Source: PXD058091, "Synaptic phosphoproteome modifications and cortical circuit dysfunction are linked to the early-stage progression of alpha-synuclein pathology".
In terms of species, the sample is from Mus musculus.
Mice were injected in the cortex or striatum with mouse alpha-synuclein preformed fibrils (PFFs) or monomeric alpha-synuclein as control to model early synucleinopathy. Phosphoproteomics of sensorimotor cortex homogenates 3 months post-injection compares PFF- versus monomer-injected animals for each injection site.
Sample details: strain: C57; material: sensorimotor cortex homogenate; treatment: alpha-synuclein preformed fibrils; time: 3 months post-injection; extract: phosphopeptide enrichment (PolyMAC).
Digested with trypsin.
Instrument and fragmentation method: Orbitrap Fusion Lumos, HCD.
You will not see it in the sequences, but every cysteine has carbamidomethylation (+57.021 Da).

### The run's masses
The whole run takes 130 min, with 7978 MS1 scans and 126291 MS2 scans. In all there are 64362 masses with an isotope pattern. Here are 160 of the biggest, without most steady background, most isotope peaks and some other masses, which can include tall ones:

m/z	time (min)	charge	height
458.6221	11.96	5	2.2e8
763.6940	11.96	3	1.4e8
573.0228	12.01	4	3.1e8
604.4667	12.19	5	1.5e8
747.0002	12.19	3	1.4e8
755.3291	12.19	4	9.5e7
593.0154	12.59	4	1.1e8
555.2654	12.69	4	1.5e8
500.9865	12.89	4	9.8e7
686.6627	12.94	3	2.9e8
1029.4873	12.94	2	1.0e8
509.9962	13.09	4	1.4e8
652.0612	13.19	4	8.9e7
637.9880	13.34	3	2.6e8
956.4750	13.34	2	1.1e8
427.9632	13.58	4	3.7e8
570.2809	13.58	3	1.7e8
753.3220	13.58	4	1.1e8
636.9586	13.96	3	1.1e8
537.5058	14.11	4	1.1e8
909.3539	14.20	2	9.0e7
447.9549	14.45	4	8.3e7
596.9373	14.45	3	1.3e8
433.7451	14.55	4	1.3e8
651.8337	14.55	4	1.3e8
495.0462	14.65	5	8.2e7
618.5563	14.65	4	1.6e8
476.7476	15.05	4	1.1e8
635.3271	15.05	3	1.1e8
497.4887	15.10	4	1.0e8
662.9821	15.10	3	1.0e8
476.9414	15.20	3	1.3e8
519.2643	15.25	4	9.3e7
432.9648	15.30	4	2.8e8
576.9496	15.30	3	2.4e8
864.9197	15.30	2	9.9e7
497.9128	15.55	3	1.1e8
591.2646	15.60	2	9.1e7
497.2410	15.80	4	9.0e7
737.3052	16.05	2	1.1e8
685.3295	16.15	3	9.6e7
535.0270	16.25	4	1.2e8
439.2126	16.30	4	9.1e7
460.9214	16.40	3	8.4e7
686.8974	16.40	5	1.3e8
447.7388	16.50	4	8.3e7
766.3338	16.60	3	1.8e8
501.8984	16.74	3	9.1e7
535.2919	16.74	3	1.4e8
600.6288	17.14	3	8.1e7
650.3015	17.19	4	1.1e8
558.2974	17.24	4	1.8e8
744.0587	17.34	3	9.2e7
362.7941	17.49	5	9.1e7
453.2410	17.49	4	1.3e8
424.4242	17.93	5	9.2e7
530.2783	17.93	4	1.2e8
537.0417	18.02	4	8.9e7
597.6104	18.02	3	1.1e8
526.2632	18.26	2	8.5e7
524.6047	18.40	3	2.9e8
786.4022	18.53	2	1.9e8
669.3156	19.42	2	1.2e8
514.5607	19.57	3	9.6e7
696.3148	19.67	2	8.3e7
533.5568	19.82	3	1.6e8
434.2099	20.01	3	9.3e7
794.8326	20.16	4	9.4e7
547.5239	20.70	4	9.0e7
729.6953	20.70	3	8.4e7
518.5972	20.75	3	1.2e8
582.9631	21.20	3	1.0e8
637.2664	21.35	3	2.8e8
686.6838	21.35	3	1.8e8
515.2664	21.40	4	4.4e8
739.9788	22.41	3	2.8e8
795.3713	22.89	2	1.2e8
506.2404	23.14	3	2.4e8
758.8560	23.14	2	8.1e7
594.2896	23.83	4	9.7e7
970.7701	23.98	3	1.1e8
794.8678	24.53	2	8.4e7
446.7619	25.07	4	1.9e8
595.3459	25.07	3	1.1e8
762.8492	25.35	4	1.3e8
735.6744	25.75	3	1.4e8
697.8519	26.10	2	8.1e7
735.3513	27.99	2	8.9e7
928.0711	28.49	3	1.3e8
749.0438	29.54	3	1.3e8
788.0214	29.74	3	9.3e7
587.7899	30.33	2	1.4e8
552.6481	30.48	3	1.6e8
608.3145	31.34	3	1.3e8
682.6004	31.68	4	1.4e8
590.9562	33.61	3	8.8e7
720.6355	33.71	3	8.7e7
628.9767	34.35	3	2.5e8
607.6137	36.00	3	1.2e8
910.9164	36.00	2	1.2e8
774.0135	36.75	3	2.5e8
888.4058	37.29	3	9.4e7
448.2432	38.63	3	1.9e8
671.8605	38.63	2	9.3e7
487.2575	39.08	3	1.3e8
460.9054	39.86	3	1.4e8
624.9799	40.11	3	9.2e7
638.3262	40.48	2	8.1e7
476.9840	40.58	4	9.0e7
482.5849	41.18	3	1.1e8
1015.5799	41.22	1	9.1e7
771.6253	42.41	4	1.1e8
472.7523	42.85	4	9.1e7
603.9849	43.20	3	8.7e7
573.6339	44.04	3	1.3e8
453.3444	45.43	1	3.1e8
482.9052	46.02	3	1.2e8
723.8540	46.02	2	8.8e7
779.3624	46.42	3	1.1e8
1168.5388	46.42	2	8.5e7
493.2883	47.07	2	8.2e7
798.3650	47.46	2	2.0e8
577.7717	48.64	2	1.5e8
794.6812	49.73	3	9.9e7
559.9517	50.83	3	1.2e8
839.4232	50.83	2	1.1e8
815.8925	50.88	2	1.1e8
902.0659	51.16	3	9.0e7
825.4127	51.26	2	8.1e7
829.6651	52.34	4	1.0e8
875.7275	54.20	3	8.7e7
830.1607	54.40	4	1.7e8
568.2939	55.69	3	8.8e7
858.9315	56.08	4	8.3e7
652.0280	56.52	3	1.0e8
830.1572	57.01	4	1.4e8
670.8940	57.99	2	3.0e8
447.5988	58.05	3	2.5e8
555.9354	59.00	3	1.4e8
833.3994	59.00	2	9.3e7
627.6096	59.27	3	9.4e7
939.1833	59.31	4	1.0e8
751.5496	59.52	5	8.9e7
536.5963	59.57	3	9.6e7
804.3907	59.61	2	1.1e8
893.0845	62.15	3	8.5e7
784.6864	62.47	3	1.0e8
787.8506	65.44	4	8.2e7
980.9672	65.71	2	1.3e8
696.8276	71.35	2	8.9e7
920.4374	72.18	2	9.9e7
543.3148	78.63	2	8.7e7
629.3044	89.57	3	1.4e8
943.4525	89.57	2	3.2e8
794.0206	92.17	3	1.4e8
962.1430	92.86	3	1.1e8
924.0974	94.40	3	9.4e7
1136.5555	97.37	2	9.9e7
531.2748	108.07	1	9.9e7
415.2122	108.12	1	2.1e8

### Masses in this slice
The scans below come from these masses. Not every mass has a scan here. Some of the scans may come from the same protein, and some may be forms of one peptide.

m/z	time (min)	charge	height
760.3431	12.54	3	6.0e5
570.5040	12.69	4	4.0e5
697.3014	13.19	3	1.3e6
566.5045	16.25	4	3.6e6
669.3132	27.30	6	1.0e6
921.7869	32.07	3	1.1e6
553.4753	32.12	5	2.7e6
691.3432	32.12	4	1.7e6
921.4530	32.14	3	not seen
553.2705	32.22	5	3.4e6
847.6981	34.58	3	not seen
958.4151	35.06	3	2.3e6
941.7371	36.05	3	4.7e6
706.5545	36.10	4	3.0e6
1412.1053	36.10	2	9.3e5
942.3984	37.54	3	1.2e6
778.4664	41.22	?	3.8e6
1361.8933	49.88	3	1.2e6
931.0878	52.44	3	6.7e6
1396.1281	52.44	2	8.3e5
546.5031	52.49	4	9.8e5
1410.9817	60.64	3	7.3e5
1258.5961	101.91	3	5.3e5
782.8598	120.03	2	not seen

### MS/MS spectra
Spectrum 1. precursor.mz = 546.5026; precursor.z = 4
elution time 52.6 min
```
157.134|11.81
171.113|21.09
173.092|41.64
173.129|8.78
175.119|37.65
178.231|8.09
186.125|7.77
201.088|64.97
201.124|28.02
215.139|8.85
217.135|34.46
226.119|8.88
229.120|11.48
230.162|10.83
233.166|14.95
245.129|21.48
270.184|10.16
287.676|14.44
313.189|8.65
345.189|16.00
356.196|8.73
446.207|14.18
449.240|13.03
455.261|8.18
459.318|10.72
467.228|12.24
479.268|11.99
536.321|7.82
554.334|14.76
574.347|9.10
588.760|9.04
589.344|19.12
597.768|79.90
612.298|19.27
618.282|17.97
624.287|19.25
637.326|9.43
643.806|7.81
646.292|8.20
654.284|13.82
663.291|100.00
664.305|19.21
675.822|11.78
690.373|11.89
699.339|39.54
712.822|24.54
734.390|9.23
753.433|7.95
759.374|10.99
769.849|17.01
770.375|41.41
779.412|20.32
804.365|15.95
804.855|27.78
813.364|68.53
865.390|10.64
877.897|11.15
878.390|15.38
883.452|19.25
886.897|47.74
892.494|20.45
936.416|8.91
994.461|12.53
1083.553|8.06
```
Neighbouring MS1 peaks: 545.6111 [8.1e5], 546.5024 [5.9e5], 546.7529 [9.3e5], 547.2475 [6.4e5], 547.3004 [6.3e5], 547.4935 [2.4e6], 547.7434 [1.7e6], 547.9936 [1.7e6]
Potential peptides: {"AEIPFSNVMTCEDDDKRR": "confident"}
Source protein: Adenylate cyclase type 1 (Adcy1, O88444)
Peak labels: 173.092 = a2, 175.119 = y1, 201.088 = b2, 217.135 = internal PF-CO, 230.162 = y3++, 245.129 = internal PF, 287.676 = y4++, 345.189 = y5++, 446.207 = internal PFSN, 459.318 = y3, 467.228 = y7++, 574.347 = y4, 588.760 = y9-H2O++, 597.768 = y9++, 654.284 = y10-H2O++, 663.291 = y10++, 712.822 = y11++, 759.374 = b7, 769.849 = y12++, 804.365 = y13-H2O++, 804.855 = y13-NH3++, 813.364 = y13++, 877.897 = y14-H2O++, 878.390 = y14-NH3++, 886.897 = y14++
Another precursor seems to contribute: AVVVNAAQLASYSQSK, charge 3, m/z 545.96; its peaks: 171.113 = b2, 270.184 = b3, 449.240 = y4, 554.334 = b6, 699.339 = y6, 753.433 = b8, 770.375 = y7

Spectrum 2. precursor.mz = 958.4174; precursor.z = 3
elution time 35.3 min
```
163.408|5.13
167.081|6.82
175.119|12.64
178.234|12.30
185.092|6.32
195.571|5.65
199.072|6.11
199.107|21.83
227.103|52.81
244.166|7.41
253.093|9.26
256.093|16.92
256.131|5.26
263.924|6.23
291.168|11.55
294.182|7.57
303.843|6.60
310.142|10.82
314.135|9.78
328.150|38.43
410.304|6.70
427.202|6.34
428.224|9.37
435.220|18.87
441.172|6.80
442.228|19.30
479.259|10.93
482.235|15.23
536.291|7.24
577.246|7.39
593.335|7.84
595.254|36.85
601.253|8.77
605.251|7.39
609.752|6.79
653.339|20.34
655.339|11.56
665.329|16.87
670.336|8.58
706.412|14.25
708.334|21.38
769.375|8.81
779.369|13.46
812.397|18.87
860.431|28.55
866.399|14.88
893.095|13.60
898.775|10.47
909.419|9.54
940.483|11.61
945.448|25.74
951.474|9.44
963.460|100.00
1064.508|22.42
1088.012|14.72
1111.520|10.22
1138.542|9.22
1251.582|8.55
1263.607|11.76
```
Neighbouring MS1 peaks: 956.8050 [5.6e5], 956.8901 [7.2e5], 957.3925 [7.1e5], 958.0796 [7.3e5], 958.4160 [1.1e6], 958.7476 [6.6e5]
Potential peptides: no confident match

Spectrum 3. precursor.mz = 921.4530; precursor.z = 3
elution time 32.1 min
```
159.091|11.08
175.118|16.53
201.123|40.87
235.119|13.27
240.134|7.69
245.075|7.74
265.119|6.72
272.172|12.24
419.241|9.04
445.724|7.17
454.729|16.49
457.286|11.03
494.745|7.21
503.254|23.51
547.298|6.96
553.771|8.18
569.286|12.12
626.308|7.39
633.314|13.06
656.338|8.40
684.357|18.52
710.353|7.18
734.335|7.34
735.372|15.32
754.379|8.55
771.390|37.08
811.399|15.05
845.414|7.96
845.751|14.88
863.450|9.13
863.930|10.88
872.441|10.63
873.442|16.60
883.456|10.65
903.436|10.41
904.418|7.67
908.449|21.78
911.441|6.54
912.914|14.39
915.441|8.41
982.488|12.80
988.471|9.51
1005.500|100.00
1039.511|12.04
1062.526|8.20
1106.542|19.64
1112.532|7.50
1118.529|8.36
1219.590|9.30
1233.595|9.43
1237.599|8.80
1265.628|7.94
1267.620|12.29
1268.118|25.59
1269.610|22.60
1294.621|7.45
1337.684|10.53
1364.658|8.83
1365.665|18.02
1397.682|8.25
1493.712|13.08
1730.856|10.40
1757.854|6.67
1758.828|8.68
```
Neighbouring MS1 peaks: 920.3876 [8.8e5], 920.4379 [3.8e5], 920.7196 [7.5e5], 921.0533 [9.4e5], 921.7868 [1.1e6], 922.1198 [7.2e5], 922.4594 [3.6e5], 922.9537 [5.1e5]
Potential peptides: {"DLPSSRPGTAGPTGAQYTPHSHQFPR": "confident"}
Source protein: Regulatory-associated protein of mTOR (Rptor, Q8K4Q0)
Peak labels: 175.118 = y1, 201.123 = a2, 235.119 = internal PH, 265.119 = internal YT, 272.172 = y2, 419.241 = y3, 445.724 = y7-H2O++, 454.729 = y7++, 494.745 = y8-NH3++, 503.254 = y8++, 547.298 = y4, 553.771 = y9++, 626.308 = y10-H2O++, 656.338 = b6, 684.357 = y5, 734.335 = internal PHSHQF, 735.372 = b7-H2O, 771.390 = y6, 845.414 = y24+++, 845.751 = y24+++ M+1, 883.456 = a9, 908.449 = y7, 911.441 = b9, 915.441 = prec-H2O+++, 982.488 = b10, 988.471 = y8-NH3, 1005.500 = y8, 1039.511 = b11, 1106.542 = y9, 1219.590 = b13-H2O, 1237.599 = b13, 1267.620 = y24++, 1268.118 = y24++ M+1, 1269.610 = y10, 1294.621 = b14, 1337.684 = a15, 1365.665 = b15, 1397.682 = y11, 1493.712 = b16, 1757.854 = b18

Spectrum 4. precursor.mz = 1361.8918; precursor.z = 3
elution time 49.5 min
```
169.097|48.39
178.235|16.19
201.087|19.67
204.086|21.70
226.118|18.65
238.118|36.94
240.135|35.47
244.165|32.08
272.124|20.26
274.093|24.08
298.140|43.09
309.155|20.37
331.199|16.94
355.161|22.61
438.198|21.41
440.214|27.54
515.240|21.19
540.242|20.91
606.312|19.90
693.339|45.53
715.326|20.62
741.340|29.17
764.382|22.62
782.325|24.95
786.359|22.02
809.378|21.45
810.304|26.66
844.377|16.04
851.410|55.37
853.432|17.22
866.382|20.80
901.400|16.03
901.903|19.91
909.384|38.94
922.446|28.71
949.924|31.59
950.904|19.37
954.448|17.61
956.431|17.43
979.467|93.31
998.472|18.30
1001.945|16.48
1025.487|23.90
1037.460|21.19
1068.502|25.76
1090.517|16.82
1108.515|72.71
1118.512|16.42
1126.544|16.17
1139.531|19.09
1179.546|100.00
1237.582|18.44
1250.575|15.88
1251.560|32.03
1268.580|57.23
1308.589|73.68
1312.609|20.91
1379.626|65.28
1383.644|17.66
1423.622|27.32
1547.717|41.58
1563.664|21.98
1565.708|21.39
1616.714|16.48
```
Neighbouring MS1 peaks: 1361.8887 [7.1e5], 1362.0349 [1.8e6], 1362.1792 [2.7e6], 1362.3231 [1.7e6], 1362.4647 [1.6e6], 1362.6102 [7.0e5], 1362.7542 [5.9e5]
Potential peptides: unidentified

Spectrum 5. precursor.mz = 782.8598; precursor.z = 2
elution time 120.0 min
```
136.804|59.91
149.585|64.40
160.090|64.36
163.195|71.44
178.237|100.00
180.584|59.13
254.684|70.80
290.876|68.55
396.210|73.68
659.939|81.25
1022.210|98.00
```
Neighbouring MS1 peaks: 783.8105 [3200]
Potential peptides: unknown

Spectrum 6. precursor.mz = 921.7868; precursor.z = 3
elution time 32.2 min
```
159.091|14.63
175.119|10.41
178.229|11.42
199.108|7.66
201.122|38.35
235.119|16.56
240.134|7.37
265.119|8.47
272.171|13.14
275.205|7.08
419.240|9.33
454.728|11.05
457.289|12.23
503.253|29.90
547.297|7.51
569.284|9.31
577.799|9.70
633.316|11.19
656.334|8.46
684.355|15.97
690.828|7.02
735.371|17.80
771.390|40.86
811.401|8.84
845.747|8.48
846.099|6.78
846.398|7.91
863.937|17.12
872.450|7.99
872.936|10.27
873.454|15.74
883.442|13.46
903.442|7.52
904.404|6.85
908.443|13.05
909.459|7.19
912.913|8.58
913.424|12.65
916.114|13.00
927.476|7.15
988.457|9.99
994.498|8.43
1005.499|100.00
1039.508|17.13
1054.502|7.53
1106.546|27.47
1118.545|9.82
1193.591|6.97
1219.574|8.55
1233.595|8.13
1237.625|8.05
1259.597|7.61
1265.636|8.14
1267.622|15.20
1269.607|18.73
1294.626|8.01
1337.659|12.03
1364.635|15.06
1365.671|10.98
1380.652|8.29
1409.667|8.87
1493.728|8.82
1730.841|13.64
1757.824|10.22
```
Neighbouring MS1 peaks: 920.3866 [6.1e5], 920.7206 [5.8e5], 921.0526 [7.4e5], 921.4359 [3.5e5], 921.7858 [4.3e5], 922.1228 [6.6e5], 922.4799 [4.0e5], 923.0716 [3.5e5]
Potential peptides: {"DLPSSRPGTAGPTGAQYTPHSHQFPR isolated at M+1": "confident"}
Source protein: Regulatory-associated protein of mTOR (Rptor, Q8K4Q0)
Peak labels: 175.119 = y1, 199.108 = internal PT, 201.122 = a2, 235.119 = internal PH, 265.119 = internal YT, 272.171 = y2, 419.240 = y3, 454.728 = y7++, 503.253 = y8++, 547.297 = y4, 656.334 = b6, 684.355 = y5, 690.828 = y11-NH3++, 735.371 = b7-H2O, 771.390 = y6, 908.443 = y7, 1005.499 = y8, 1039.508 = b11, 1106.546 = y9, 1118.545 = b12-H2O, 1237.625 = b13, 1267.622 = y24++, 1269.607 = y10, 1294.626 = b14, 1365.671 = b15, 1380.652 = y11-NH3, 1493.728 = b16, 1757.824 = b18

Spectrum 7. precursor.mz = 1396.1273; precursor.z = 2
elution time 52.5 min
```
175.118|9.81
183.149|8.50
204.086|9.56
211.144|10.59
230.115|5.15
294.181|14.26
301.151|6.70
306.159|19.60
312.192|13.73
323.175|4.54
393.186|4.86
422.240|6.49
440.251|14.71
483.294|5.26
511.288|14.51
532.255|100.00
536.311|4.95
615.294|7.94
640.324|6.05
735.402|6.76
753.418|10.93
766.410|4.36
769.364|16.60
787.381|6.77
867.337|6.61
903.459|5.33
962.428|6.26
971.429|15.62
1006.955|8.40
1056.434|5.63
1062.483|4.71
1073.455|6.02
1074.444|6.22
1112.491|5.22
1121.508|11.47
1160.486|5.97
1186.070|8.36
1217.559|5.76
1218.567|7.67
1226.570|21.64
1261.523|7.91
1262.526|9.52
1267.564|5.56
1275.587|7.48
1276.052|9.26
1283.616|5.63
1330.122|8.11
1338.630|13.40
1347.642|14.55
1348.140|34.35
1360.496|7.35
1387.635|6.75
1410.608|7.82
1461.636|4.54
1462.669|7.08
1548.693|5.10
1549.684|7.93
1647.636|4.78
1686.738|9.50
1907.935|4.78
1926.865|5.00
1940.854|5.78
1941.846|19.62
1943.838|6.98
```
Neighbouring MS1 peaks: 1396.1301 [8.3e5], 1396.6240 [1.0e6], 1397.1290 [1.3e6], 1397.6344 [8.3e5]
Potential peptides: {"ELPLTQAPSAHSSITSGSCPGT(+79.97)PEMR": "probable"}
Source protein: Protein TANC2 (Tanc2, A2A690)
Peak labels: 175.118 = y1, 301.151 = internal TQA, 306.159 = y2, 312.192 = a3, 393.186 = internal PSAH, 440.251 = internal PLTQ, 511.288 = internal PLTQA, 532.255 = y4, 536.311 = b5-H2O, 615.294 = y5-H3PO4, 735.402 = b7-H2O, 753.418 = b7, 769.364 = y7-H3PO4, 867.337 = y7, 1073.455 = y10-H3PO4, 1121.508 = b22-H2O++, 1160.486 = y11-H3PO4, 1261.523 = y12-H3PO4, 1262.526 = y12-H3PO4 M+1, 1387.635 = prec-NH3++, 1461.636 = y14-H3PO4, 1548.693 = y15-H3PO4, 1549.684 = y15-H3PO4 M+1, 1940.854 = y19-H3PO4

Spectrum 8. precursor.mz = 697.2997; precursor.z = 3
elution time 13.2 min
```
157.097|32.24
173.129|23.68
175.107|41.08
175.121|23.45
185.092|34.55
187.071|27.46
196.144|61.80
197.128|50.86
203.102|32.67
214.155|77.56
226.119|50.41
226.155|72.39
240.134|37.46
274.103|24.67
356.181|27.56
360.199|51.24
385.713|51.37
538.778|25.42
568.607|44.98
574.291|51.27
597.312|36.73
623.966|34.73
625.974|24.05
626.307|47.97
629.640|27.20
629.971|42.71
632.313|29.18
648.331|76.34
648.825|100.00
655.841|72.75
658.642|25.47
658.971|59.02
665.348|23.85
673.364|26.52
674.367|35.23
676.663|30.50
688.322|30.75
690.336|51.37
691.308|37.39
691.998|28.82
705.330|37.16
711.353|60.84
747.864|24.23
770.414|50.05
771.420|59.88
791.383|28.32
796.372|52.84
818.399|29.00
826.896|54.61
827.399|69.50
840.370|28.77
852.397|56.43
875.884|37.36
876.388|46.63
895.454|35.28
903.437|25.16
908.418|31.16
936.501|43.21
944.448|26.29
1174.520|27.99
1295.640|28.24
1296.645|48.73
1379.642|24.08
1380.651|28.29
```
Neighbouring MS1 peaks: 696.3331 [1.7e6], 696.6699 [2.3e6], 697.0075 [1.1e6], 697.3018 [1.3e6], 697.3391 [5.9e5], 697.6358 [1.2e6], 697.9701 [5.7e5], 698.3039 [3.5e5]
Potential peptides: {"QIASDS(+79.97)PHAS(+79.97)PKHVDANR": "likely", "QIAS(+79.97)DSPHAS(+79.97)PKHVDANR": "unlikely"}
The site of the modification is ambiguous.
Source protein: Protein TANC2 (Tanc2, A2A690)
Peak labels under the best match: 175.121 = y1, 214.155 = a2, 274.103 = internal ASD, 356.181 = y6++, 360.199 = y3, 538.778 = y10-H3PO4++, 574.291 = y5, 655.841 = y12-H3PO4++, 691.308 = prec-H2O+++, 711.353 = y6, 840.370 = y15-H3PO4++, 875.884 = y16-H3PO4++, 876.388 = y16-H3PO4++ M+1, 936.501 = y8, 1174.520 = y10

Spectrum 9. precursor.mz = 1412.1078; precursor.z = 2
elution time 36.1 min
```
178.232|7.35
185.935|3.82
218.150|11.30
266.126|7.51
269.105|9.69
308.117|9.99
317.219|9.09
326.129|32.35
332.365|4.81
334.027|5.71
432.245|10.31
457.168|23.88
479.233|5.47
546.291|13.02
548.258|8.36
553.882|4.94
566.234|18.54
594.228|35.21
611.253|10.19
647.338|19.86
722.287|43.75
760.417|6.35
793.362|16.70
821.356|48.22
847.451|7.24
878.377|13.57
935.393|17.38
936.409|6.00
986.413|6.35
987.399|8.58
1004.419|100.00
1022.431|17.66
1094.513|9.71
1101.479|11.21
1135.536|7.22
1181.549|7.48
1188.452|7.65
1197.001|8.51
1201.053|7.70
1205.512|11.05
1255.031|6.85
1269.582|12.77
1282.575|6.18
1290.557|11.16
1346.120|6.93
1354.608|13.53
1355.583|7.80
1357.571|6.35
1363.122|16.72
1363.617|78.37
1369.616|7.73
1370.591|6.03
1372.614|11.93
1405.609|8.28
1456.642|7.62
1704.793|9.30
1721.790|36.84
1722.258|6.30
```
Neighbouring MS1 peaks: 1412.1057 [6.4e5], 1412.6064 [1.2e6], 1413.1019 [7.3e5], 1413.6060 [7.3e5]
Potential peptides: {"GMHMHQVGGS(+79.97)PPASSTSSCSLTNDVAK": "probable", "GMHMHQVGGSPPAS(+79.97)STSSCSLTNDVAK": "unlikely"}
The site of the modification is ambiguous.
Source protein: Regulatory-associated protein of mTOR (Rptor, Q8K4Q0)
Peak labels under the best match: 218.150 = y2, 266.126 = internal HQ, 269.105 = internal MH, 308.117 = b3-H2O, 317.219 = y3, 326.129 = b3, 432.245 = y4, 457.168 = b4, 546.291 = y5, 566.234 = a5, 594.228 = b5, 647.338 = y6, 722.287 = b6, 760.417 = y7, 793.362 = a7, 821.356 = b7, 847.451 = y8, 878.377 = b8, 935.393 = b9, 1004.419 = b10-H3PO4, 1094.513 = y10, 1101.479 = b11-H3PO4, 1181.549 = y11, 1363.122 = prec-H3PO4++, 1369.616 = y13, 1456.642 = y14, 1704.793 = y17-NH3, 1721.790 = y17

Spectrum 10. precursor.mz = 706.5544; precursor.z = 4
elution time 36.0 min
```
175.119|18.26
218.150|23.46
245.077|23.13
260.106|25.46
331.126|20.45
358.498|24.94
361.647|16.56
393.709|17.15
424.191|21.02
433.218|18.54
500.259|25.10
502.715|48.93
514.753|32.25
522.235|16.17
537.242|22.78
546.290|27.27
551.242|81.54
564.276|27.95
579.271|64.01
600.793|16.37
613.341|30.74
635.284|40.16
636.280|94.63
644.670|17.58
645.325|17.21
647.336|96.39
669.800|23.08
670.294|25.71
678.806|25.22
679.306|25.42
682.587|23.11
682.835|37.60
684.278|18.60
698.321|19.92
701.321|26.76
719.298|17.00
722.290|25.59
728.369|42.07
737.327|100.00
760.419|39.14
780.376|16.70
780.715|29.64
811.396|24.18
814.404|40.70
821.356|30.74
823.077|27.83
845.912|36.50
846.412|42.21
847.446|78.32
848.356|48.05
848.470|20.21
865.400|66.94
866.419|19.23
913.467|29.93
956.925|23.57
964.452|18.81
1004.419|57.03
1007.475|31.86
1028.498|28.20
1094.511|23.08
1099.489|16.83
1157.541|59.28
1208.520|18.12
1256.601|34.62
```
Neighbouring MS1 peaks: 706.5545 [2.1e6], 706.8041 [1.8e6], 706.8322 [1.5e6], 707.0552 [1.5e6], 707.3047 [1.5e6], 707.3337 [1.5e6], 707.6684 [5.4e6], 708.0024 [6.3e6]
The same neutral mass as scan 9, at another charge and at about the same time. The peaks in common include that scan's b6, b7, y2, y5, y6, y7, y8 and y10.
Potential peptides: {"GMHMHQVGGS(+79.97)PPASSTSSCSLTNDVAK": "confident"}
Source protein: Regulatory-associated protein of mTOR (Rptor, Q8K4Q0)
Peak labels: 218.150 = y2, 331.126 = internal TND, 361.647 = b6++, 502.715 = b10-H3PO4++, 546.290 = y5, 551.242 = b11-H3PO4++, 635.284 = b13-H3PO4++, 647.336 = y6, 678.806 = b14-H3PO4++, 679.306 = b14-H3PO4++ M+1, 684.278 = b13++, 722.290 = b6, 760.419 = y7, 821.356 = b7, 847.446 = y8, 1004.419 = b10-H3PO4, 1007.475 = y9, 1094.511 = y10

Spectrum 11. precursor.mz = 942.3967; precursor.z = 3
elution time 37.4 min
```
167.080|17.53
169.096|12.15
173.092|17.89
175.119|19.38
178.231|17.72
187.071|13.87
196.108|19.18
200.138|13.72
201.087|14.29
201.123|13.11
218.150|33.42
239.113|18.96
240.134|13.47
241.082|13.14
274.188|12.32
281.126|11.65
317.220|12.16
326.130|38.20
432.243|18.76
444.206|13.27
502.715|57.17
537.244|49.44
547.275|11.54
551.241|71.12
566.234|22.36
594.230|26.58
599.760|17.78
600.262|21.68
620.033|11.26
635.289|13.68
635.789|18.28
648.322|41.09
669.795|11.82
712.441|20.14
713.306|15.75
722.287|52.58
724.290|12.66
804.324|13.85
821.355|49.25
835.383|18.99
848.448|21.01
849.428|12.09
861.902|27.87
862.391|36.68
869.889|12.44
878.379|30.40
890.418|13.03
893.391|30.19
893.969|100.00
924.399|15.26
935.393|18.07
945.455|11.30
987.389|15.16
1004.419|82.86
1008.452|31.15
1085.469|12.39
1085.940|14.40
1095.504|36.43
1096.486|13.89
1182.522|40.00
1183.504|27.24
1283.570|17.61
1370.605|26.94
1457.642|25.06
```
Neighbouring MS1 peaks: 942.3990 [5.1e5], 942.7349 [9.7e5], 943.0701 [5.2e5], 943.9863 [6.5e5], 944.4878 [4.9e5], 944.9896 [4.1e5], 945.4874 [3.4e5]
Potential peptides: {"GMHMHQVGGSPPAS(+79.97)STSSCSLTN(+0.98)DVAK isolated at M+1": "probable"}
Source protein: Regulatory-associated protein of mTOR (Rptor, Q8K4Q0)
Peak labels: 169.096 = internal PA, 200.138 = y2-H2O, 201.123 = y2-NH3, 218.150 = y2, 317.220 = y3, 326.130 = b3, 432.243 = y4, 502.715 = b10-H2O++, 547.275 = y5, 551.241 = b11-H2O++, 566.234 = a5, 594.230 = b5, 599.760 = b12-H2O++, 600.262 = b12-NH3++, 635.289 = b13-H2O++, 635.789 = b13-NH3++, 648.322 = y6, 722.287 = b6, 804.324 = b7-NH3, 821.355 = b7, 848.448 = y8, 878.379 = b8, 935.393 = b9, 1004.419 = b10-H2O, 1008.452 = y9, 1095.504 = y10, 1182.522 = y11, 1283.570 = y12, 1370.605 = y13

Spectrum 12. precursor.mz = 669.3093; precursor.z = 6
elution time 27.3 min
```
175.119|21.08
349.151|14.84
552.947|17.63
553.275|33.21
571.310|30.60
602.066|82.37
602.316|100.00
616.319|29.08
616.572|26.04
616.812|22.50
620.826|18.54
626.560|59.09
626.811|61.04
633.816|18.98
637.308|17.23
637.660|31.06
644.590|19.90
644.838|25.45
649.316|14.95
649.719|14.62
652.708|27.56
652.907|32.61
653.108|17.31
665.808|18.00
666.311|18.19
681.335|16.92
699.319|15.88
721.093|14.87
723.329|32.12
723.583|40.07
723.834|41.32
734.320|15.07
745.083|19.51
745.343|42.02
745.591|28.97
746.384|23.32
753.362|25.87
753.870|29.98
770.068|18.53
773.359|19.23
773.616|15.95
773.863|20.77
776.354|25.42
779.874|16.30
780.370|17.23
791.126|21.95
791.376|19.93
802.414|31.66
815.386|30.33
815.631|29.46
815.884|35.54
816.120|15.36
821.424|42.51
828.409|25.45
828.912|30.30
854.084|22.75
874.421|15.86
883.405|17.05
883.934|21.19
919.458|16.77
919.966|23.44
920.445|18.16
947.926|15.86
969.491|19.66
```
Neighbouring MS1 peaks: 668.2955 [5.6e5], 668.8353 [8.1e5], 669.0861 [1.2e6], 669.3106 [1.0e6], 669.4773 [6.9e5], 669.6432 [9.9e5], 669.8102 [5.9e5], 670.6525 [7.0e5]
Potential peptides: {"QGYQSTSPALSPTHQNSHY(+79.97)RPSPPHTSPAHQGASYR isolated at M+1": "unlikely", "QGYQSTS(+79.97)PALSPTHQNSHYRPSPPHTSPAHQGASYR isolated at M+1": "unlikely", "QGYQSTSPALS(+79.97)PTHQNSHYRPSPPHTSPAHQGASYR isolated at M+1": "unlikely"}
The site of the modification is ambiguous.
Source protein: Protein TANC2 (Tanc2, A2A690), if the peptide is right
Peak labels under the best match: 175.119 = y1, 349.151 = b3, 553.275 = y5, 666.311 = prec-NH3^6, 681.335 = y6, 734.320 = b7-H2O, 753.362 = y14++, 753.870 = y14++ M+1

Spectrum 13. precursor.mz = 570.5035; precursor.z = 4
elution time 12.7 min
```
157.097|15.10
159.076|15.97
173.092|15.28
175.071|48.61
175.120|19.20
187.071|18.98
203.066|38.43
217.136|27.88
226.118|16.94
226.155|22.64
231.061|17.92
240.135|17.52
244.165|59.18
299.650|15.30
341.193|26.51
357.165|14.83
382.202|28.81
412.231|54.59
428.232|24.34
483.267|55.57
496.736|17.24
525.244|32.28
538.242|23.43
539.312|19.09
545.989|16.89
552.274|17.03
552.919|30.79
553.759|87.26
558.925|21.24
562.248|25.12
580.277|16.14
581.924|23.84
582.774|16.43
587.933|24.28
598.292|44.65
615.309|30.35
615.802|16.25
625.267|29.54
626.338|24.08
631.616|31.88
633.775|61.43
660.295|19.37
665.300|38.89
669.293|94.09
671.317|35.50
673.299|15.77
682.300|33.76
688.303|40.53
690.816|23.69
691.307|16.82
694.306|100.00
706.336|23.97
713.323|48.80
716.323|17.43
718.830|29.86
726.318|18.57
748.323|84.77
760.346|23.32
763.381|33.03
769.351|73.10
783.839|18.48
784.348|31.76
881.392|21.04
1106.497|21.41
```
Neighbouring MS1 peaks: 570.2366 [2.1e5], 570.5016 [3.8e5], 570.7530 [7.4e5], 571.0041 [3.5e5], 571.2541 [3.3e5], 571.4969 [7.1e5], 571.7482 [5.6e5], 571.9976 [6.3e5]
Potential peptides: {"KM(+15.99)FDKGPDQTTDDADDAAGHK": "probable"}
Source protein: Regulatory-associated protein of mTOR (Rptor, Q8K4Q0)
Peak labels: 299.650 = y6++, 341.193 = y3, 357.165 = y7++, 412.231 = y4, 483.267 = y5, 538.242 = b4, 580.277 = y6-H2O, 582.774 = b10++, 598.292 = y6, 682.300 = b12-NH3++, 690.816 = b12++, 706.336 = b6-NH3, 713.323 = y7, 748.323 = b13++, 783.839 = b14++, 784.348 = y8

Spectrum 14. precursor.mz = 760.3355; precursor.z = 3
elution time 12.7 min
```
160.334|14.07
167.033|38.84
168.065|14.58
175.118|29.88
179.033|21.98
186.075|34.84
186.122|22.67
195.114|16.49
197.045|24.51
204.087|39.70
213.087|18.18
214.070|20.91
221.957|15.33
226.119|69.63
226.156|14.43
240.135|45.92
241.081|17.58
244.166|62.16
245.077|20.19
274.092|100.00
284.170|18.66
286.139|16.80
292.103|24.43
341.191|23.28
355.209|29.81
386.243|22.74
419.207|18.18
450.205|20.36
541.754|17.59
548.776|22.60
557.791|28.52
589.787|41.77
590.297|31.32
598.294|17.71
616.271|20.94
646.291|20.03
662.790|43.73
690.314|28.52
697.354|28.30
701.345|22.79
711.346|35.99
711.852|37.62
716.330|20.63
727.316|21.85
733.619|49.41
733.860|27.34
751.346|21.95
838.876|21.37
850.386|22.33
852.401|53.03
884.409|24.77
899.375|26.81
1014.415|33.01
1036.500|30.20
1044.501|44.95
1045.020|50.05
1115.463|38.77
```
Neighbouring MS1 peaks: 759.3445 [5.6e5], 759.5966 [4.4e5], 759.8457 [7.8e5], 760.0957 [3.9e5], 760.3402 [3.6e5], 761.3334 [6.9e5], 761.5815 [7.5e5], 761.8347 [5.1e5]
Potential peptides: {"KM(+15.99)FDKGPDQTTDDADDAAGHK": "probable"}
Source protein: Regulatory-associated protein of mTOR (Rptor, Q8K4Q0)
Peak labels: 284.170 = y2, 341.191 = y3, 450.205 = y9++, 598.294 = y6, 899.375 = y9, 1014.415 = y10, 1115.463 = y11

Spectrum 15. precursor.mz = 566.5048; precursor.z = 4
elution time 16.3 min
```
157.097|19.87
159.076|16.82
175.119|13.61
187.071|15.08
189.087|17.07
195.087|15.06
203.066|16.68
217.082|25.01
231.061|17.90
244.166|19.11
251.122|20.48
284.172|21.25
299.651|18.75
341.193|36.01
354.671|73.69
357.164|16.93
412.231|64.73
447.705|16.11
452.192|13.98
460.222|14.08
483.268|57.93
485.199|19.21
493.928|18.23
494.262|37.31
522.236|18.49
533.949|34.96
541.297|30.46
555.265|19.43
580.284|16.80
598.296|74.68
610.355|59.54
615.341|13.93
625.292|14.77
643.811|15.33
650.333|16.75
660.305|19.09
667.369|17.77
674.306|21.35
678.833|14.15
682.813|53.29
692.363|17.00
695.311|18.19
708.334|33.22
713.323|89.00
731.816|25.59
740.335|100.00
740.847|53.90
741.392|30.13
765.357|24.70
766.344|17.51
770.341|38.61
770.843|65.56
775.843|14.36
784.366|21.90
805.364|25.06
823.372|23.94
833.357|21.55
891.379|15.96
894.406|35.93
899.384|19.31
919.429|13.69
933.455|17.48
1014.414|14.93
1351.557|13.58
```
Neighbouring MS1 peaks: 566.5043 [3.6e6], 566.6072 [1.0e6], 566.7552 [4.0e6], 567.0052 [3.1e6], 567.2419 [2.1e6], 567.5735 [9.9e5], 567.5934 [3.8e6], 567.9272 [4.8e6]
Against scan 14, the neutral mass is about 15.99 Da lighter. Recurring here: that scan's y2, y3, y6, y9 and y10.
Potential peptides: {"KMFDKGPDQTTDDADDAAGHK": "confident"}
Source protein: Regulatory-associated protein of mTOR (Rptor, Q8K4Q0)
Peak labels: 159.076 = internal DA-CO, 187.071 = internal DA, 189.087 = internal TD-CO, 195.087 = internal GH, 203.066 = internal DD-CO, 217.082 = internal TD, 231.061 = internal DD, 284.172 = y2, 299.651 = y6++, 341.193 = y3, 357.164 = y7++, 412.231 = y4, 460.222 = b8++, 483.268 = y5, 522.236 = b4, 580.284 = y6-H2O, 598.296 = y6, 625.292 = b11++, 650.333 = b5, 674.306 = b12-NH3++, 682.813 = b12++, 695.311 = y7-H2O, 713.323 = y7, 731.816 = b13-NH3++, 766.344 = y8-H2O, 775.843 = b14++, 784.366 = y8, 833.357 = b15++, 899.384 = y9, 919.429 = b8, 1014.414 = y10

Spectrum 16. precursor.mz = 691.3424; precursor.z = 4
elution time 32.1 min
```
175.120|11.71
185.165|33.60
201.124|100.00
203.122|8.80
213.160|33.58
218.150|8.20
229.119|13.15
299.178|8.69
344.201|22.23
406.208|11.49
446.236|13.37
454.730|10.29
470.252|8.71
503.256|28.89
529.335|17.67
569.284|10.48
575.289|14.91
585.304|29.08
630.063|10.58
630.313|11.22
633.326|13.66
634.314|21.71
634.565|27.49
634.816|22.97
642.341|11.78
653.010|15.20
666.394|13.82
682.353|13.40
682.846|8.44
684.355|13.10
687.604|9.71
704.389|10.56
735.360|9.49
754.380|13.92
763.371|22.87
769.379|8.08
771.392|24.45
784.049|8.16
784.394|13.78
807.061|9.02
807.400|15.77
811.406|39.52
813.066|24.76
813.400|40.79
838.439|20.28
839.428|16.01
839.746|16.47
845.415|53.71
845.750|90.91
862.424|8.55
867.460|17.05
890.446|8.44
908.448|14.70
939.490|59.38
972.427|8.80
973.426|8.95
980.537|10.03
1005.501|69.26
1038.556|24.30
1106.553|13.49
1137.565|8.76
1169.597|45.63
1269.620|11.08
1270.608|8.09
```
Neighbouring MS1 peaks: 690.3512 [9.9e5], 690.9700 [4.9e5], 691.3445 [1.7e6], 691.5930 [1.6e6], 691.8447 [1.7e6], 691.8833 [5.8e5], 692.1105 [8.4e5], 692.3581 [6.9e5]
Same neutral mass as scan 3, at another charge and at about the same time. The peaks in common include that scan's y6, y7, y7++, y8, y8++, y9, y10 and y24+++.
Potential peptides: {"DLPSSRPGTAGPTGAQYTPHSHQFPR": "probable"}
Source protein: Regulatory-associated protein of mTOR (Rptor, Q8K4Q0)
Peak labels: 175.120 = y1, 201.124 = a2, 229.119 = b2, 454.730 = y7++, 503.256 = y8++, 575.289 = y15+++, 634.314 = y24++++, 634.565 = y24++++ M+1, 634.816 = y24++++ M+2, 684.355 = y5, 763.371 = y13++, 771.392 = y6, 784.049 = y22+++, 813.066 = y23+++, 813.400 = y23+++ M+1, 845.415 = y24+++, 845.750 = y24+++ M+1, 862.424 = y15++, 890.446 = y7-H2O, 908.448 = y7, 1005.501 = y8, 1106.553 = y9, 1269.620 = y10
Another precursor seems to contribute: VIMVTGDHPITAK, charge 2, m/z 691.38; its peaks: 213.160 = b2, 218.150 = y2, 344.201 = b3, 529.335 = y5, 666.394 = y6, 838.439 = y8, 939.490 = y9, 1038.556 = y10, 1169.597 = y11

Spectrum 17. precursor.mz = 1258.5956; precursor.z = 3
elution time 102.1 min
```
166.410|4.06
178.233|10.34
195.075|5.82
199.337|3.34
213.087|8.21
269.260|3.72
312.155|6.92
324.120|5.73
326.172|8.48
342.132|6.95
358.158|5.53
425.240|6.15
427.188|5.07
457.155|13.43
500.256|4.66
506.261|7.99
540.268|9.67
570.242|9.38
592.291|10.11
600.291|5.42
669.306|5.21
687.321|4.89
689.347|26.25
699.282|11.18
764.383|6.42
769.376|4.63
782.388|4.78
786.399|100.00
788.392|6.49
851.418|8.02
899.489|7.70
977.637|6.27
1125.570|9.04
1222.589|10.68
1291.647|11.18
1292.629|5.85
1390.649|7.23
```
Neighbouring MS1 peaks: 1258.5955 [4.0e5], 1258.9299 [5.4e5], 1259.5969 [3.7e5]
Potential peptides: {"EIDLESIFSLNPDLVPDEDIEPS(+79.97)PELPPPSSSSK isolated at M+1": "likely", "EIDLESIFS(+79.97)LNPDLVPDEDIEPSPELPPPSSSSK isolated at M+1": "unlikely"}
The site of the modification is ambiguous.
Source protein: Kinesin-like protein KIF2A (Kif2a, P28740)
Peak labels under the best match: 213.087 = internal PD, 312.155 = internal VPD, 324.120 = internal PDE-H2O, 326.172 = internal PDL, 342.132 = internal PDE, 358.158 = b3, 425.240 = internal PDLV, 457.155 = internal PDED, 506.261 = y10-NH3++, 570.242 = internal PDEDI, 592.291 = y6, 600.291 = b5, 669.306 = b6-H2O, 687.321 = b6, 689.347 = y7, 699.282 = internal PDEDIE, 769.376 = y8-NH3, 782.388 = b7-H2O, 786.399 = y8, 899.489 = y9, 1125.570 = y11, 1291.647 = y13-H3PO4

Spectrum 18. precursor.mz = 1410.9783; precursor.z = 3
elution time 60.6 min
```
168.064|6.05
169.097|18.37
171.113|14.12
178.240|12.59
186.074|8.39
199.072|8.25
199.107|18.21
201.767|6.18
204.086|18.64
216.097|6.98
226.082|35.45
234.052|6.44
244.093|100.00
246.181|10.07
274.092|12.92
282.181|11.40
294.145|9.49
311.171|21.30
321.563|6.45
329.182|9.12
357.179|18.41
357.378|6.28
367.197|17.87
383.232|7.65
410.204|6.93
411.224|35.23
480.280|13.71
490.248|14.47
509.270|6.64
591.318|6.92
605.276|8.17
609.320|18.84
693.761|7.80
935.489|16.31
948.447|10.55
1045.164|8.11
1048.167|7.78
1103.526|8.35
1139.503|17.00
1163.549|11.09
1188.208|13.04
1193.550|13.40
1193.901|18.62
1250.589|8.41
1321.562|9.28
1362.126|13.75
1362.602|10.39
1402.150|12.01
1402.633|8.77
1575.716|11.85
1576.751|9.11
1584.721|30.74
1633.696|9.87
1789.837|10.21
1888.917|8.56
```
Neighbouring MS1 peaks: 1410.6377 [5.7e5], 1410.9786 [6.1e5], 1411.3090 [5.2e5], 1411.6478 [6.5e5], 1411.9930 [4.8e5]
Potential peptides: {"ENIPTPALEPQT(+79.97)TVIHNPDGN(+0.98)KESTESSNTTIEDEDVK": "possible", "ENIPTPALEPQT(+79.97)TVIHN(+0.98)PDGNKESTESSNTTIEDEDVK": "unlikely", "ENIPTPALEPQ(+0.98)T(+79.97)TVIHNPDGNKESTESSNTTIEDEDVK": "unlikely"}
Source protein: Isoform 4 of Calcium/calmodulin-dependent protein kinase type II subunit delta (Camk2d, Q6PHZ2-5), if the peptide is right
Peak labels under the best match: 216.097 = a2, 226.082 = b2-H2O, 244.093 = b2, 246.181 = y2, 282.181 = internal PAL, 329.182 = a3, 357.179 = b3, 367.197 = internal PTPA, 411.224 = internal PALE, 480.280 = internal PTPAL, 490.248 = y4, 605.276 = y5, 609.320 = internal PTPALE, 948.447 = y8, 1139.503 = y21-H2O++, 1163.549 = y10, 1250.589 = y11, 1584.721 = y29-H3PO4++, 1633.696 = y29++, 1789.837 = y33-H3PO4++

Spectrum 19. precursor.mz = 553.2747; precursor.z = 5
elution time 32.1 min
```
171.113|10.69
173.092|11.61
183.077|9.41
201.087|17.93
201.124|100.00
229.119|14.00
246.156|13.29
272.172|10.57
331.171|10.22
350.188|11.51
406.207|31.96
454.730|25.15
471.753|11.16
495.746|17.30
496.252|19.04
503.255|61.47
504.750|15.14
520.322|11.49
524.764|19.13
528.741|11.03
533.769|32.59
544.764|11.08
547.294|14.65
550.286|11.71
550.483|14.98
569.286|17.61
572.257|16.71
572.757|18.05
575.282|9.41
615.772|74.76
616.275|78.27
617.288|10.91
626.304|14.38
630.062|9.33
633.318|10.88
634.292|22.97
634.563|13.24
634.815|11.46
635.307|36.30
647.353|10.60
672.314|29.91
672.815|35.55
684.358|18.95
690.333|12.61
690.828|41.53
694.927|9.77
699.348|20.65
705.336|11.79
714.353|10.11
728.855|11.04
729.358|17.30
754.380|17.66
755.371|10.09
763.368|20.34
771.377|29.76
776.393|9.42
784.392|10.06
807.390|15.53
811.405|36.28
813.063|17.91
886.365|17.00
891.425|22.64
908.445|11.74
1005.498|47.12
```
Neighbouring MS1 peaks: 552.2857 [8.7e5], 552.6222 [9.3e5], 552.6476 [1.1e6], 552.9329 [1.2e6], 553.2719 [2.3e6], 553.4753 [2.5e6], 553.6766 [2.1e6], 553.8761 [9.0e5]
Same neutral mass as scan 3, at another charge and at about the same time. The peaks in common include that scan's y2, y4, y5, y7, y7++, y8 and y8++.
Potential peptides: {"DLPSSRPGTAGPTGAQYTPHSHQFPR": "probable"}
Source protein: Regulatory-associated protein of mTOR (Rptor, Q8K4Q0)
Peak labels: 201.124 = a2, 229.119 = b2, 272.172 = y2, 331.171 = internal SSR, 454.730 = y7++, 503.255 = y8++, 544.764 = y9-H2O++, 547.294 = y4, 575.282 = y15+++, 626.304 = y10-H2O++, 635.307 = y10++, 684.358 = y5, 690.333 = y11-H2O++, 690.828 = y11-NH3++, 699.348 = y11++, 763.368 = y13++, 813.063 = y23+++, 891.425 = y7-NH3, 908.445 = y7, 1005.498 = y8

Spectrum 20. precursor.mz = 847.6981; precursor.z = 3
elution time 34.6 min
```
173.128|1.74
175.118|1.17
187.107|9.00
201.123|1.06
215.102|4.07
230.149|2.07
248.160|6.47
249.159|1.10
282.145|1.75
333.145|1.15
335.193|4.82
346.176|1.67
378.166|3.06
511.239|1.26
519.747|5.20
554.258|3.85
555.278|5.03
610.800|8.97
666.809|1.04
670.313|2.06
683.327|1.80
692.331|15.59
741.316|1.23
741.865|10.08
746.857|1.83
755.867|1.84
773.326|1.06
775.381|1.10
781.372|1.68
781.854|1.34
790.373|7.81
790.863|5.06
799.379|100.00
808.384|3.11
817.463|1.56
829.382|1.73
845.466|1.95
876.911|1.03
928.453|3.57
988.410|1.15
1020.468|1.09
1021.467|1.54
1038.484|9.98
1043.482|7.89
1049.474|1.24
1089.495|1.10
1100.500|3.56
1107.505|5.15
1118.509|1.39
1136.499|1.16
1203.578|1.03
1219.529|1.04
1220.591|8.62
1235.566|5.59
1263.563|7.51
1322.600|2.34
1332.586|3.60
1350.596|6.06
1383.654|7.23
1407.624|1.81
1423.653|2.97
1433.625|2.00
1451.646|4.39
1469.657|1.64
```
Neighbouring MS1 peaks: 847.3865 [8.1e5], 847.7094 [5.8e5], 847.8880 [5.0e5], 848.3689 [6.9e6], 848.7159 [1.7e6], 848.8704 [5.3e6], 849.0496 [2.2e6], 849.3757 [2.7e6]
Potential peptides: {"ANPMDS(+79.97)LSFDHKPDTEMGEIAR": "unlikely", "ANPMDSLS(+79.97)FDHKPDTEMGEIAR": "unlikely"}
The site of the modification is ambiguous.
Source protein: G2/mitotic-specific cyclin-B3 (Ccnb3, Q810T2), if the peptide is right
Peak labels under the best match: 175.118 = y1, 511.239 = y9++, 683.327 = y12-H2O++, 692.331 = y12++, 1021.467 = y9, 1100.500 = y10-H2O, 1118.509 = y10, 1383.654 = y12

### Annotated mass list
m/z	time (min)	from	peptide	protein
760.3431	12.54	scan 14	KM(+15.99)FDKGPDQTTDDADDAAGHK	Rptor
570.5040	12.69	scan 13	KM(+15.99)FDKGPDQTTDDADDAAGHK	Rptor
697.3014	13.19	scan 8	QIASDS(+79.97)PHAS(+79.97)PKHVDANR (site uncertain)	Tanc2
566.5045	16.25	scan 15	KMFDKGPDQTTDDADDAAGHK	Rptor
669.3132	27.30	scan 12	QGYQSTSPALSPTHQNSHY(+79.97)RPSPPHTSPAHQGASYR isolated at M+1 (only a guess)	Tanc2, if the peptide is right
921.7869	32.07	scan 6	DLPSSRPGTAGPTGAQYTPHSHQFPR isolated at M+1	Rptor
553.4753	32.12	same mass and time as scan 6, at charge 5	DLPSSRPGTAGPTGAQYTPHSHQFPR isolated at M+1	Rptor
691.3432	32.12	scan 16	DLPSSRPGTAGPTGAQYTPHSHQFPR	Rptor
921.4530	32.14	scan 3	DLPSSRPGTAGPTGAQYTPHSHQFPR	Rptor
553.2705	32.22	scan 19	DLPSSRPGTAGPTGAQYTPHSHQFPR	Rptor
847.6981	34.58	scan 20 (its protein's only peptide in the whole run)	ANPMDS(+79.97)LSFDHKPDTEMGEIAR (only a guess)	Ccnb3, if the peptide is right (rests on one peptide)
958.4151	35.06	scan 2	unlabelled	-
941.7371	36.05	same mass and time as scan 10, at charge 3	GMHMHQVGGS(+79.97)PPASSTSSCSLTNDVAK	Rptor
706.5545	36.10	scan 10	GMHMHQVGGS(+79.97)PPASSTSSCSLTNDVAK	Rptor
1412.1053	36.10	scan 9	GMHMHQVGGS(+79.97)PPASSTSSCSLTNDVAK (site uncertain)	Rptor
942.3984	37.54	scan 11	GMHMHQVGGSPPAS(+79.97)STSSCSLTN(+0.98)DVAK isolated at M+1	Rptor
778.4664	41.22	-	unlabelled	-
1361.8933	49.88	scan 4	unlabelled	-
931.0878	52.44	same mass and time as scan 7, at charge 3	ELPLTQAPSAHSSITSGSCPGT(+79.97)PEMR	Tanc2
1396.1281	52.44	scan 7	ELPLTQAPSAHSSITSGSCPGT(+79.97)PEMR	Tanc2
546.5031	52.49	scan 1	AEIPFSNVMTCEDDDKRR	Adcy1
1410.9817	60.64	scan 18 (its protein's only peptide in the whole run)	ENIPTPALEPQT(+79.97)TVIHNPDGN(+0.98)KESTESSNTTIEDEDVK (only a guess)	Camk2d, if the peptide is right (rests on one peptide)
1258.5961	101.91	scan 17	EIDLESIFSLNPDLVPDEDIEPS(+79.97)PELPPPSSSSK isolated at M+1 (site uncertain)	Kif2a
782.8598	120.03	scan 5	unlabelled	-

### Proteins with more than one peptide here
- Scans 3, 6, 9, 10, 11, 13, 14, 15, 16 and 19: 3 peptides of Regulatory-associated protein of mTOR (Rptor, Q8K4Q0). These scans cover residues 868-894, 900-925 and 928-948 of its 1335 residues.
- Scans 7 and 8: 2 peptides of Protein TANC2 (Tanc2, A2A690). These scans cover residues 395-438 of its 1994 residues. Scan 12 may belong here too.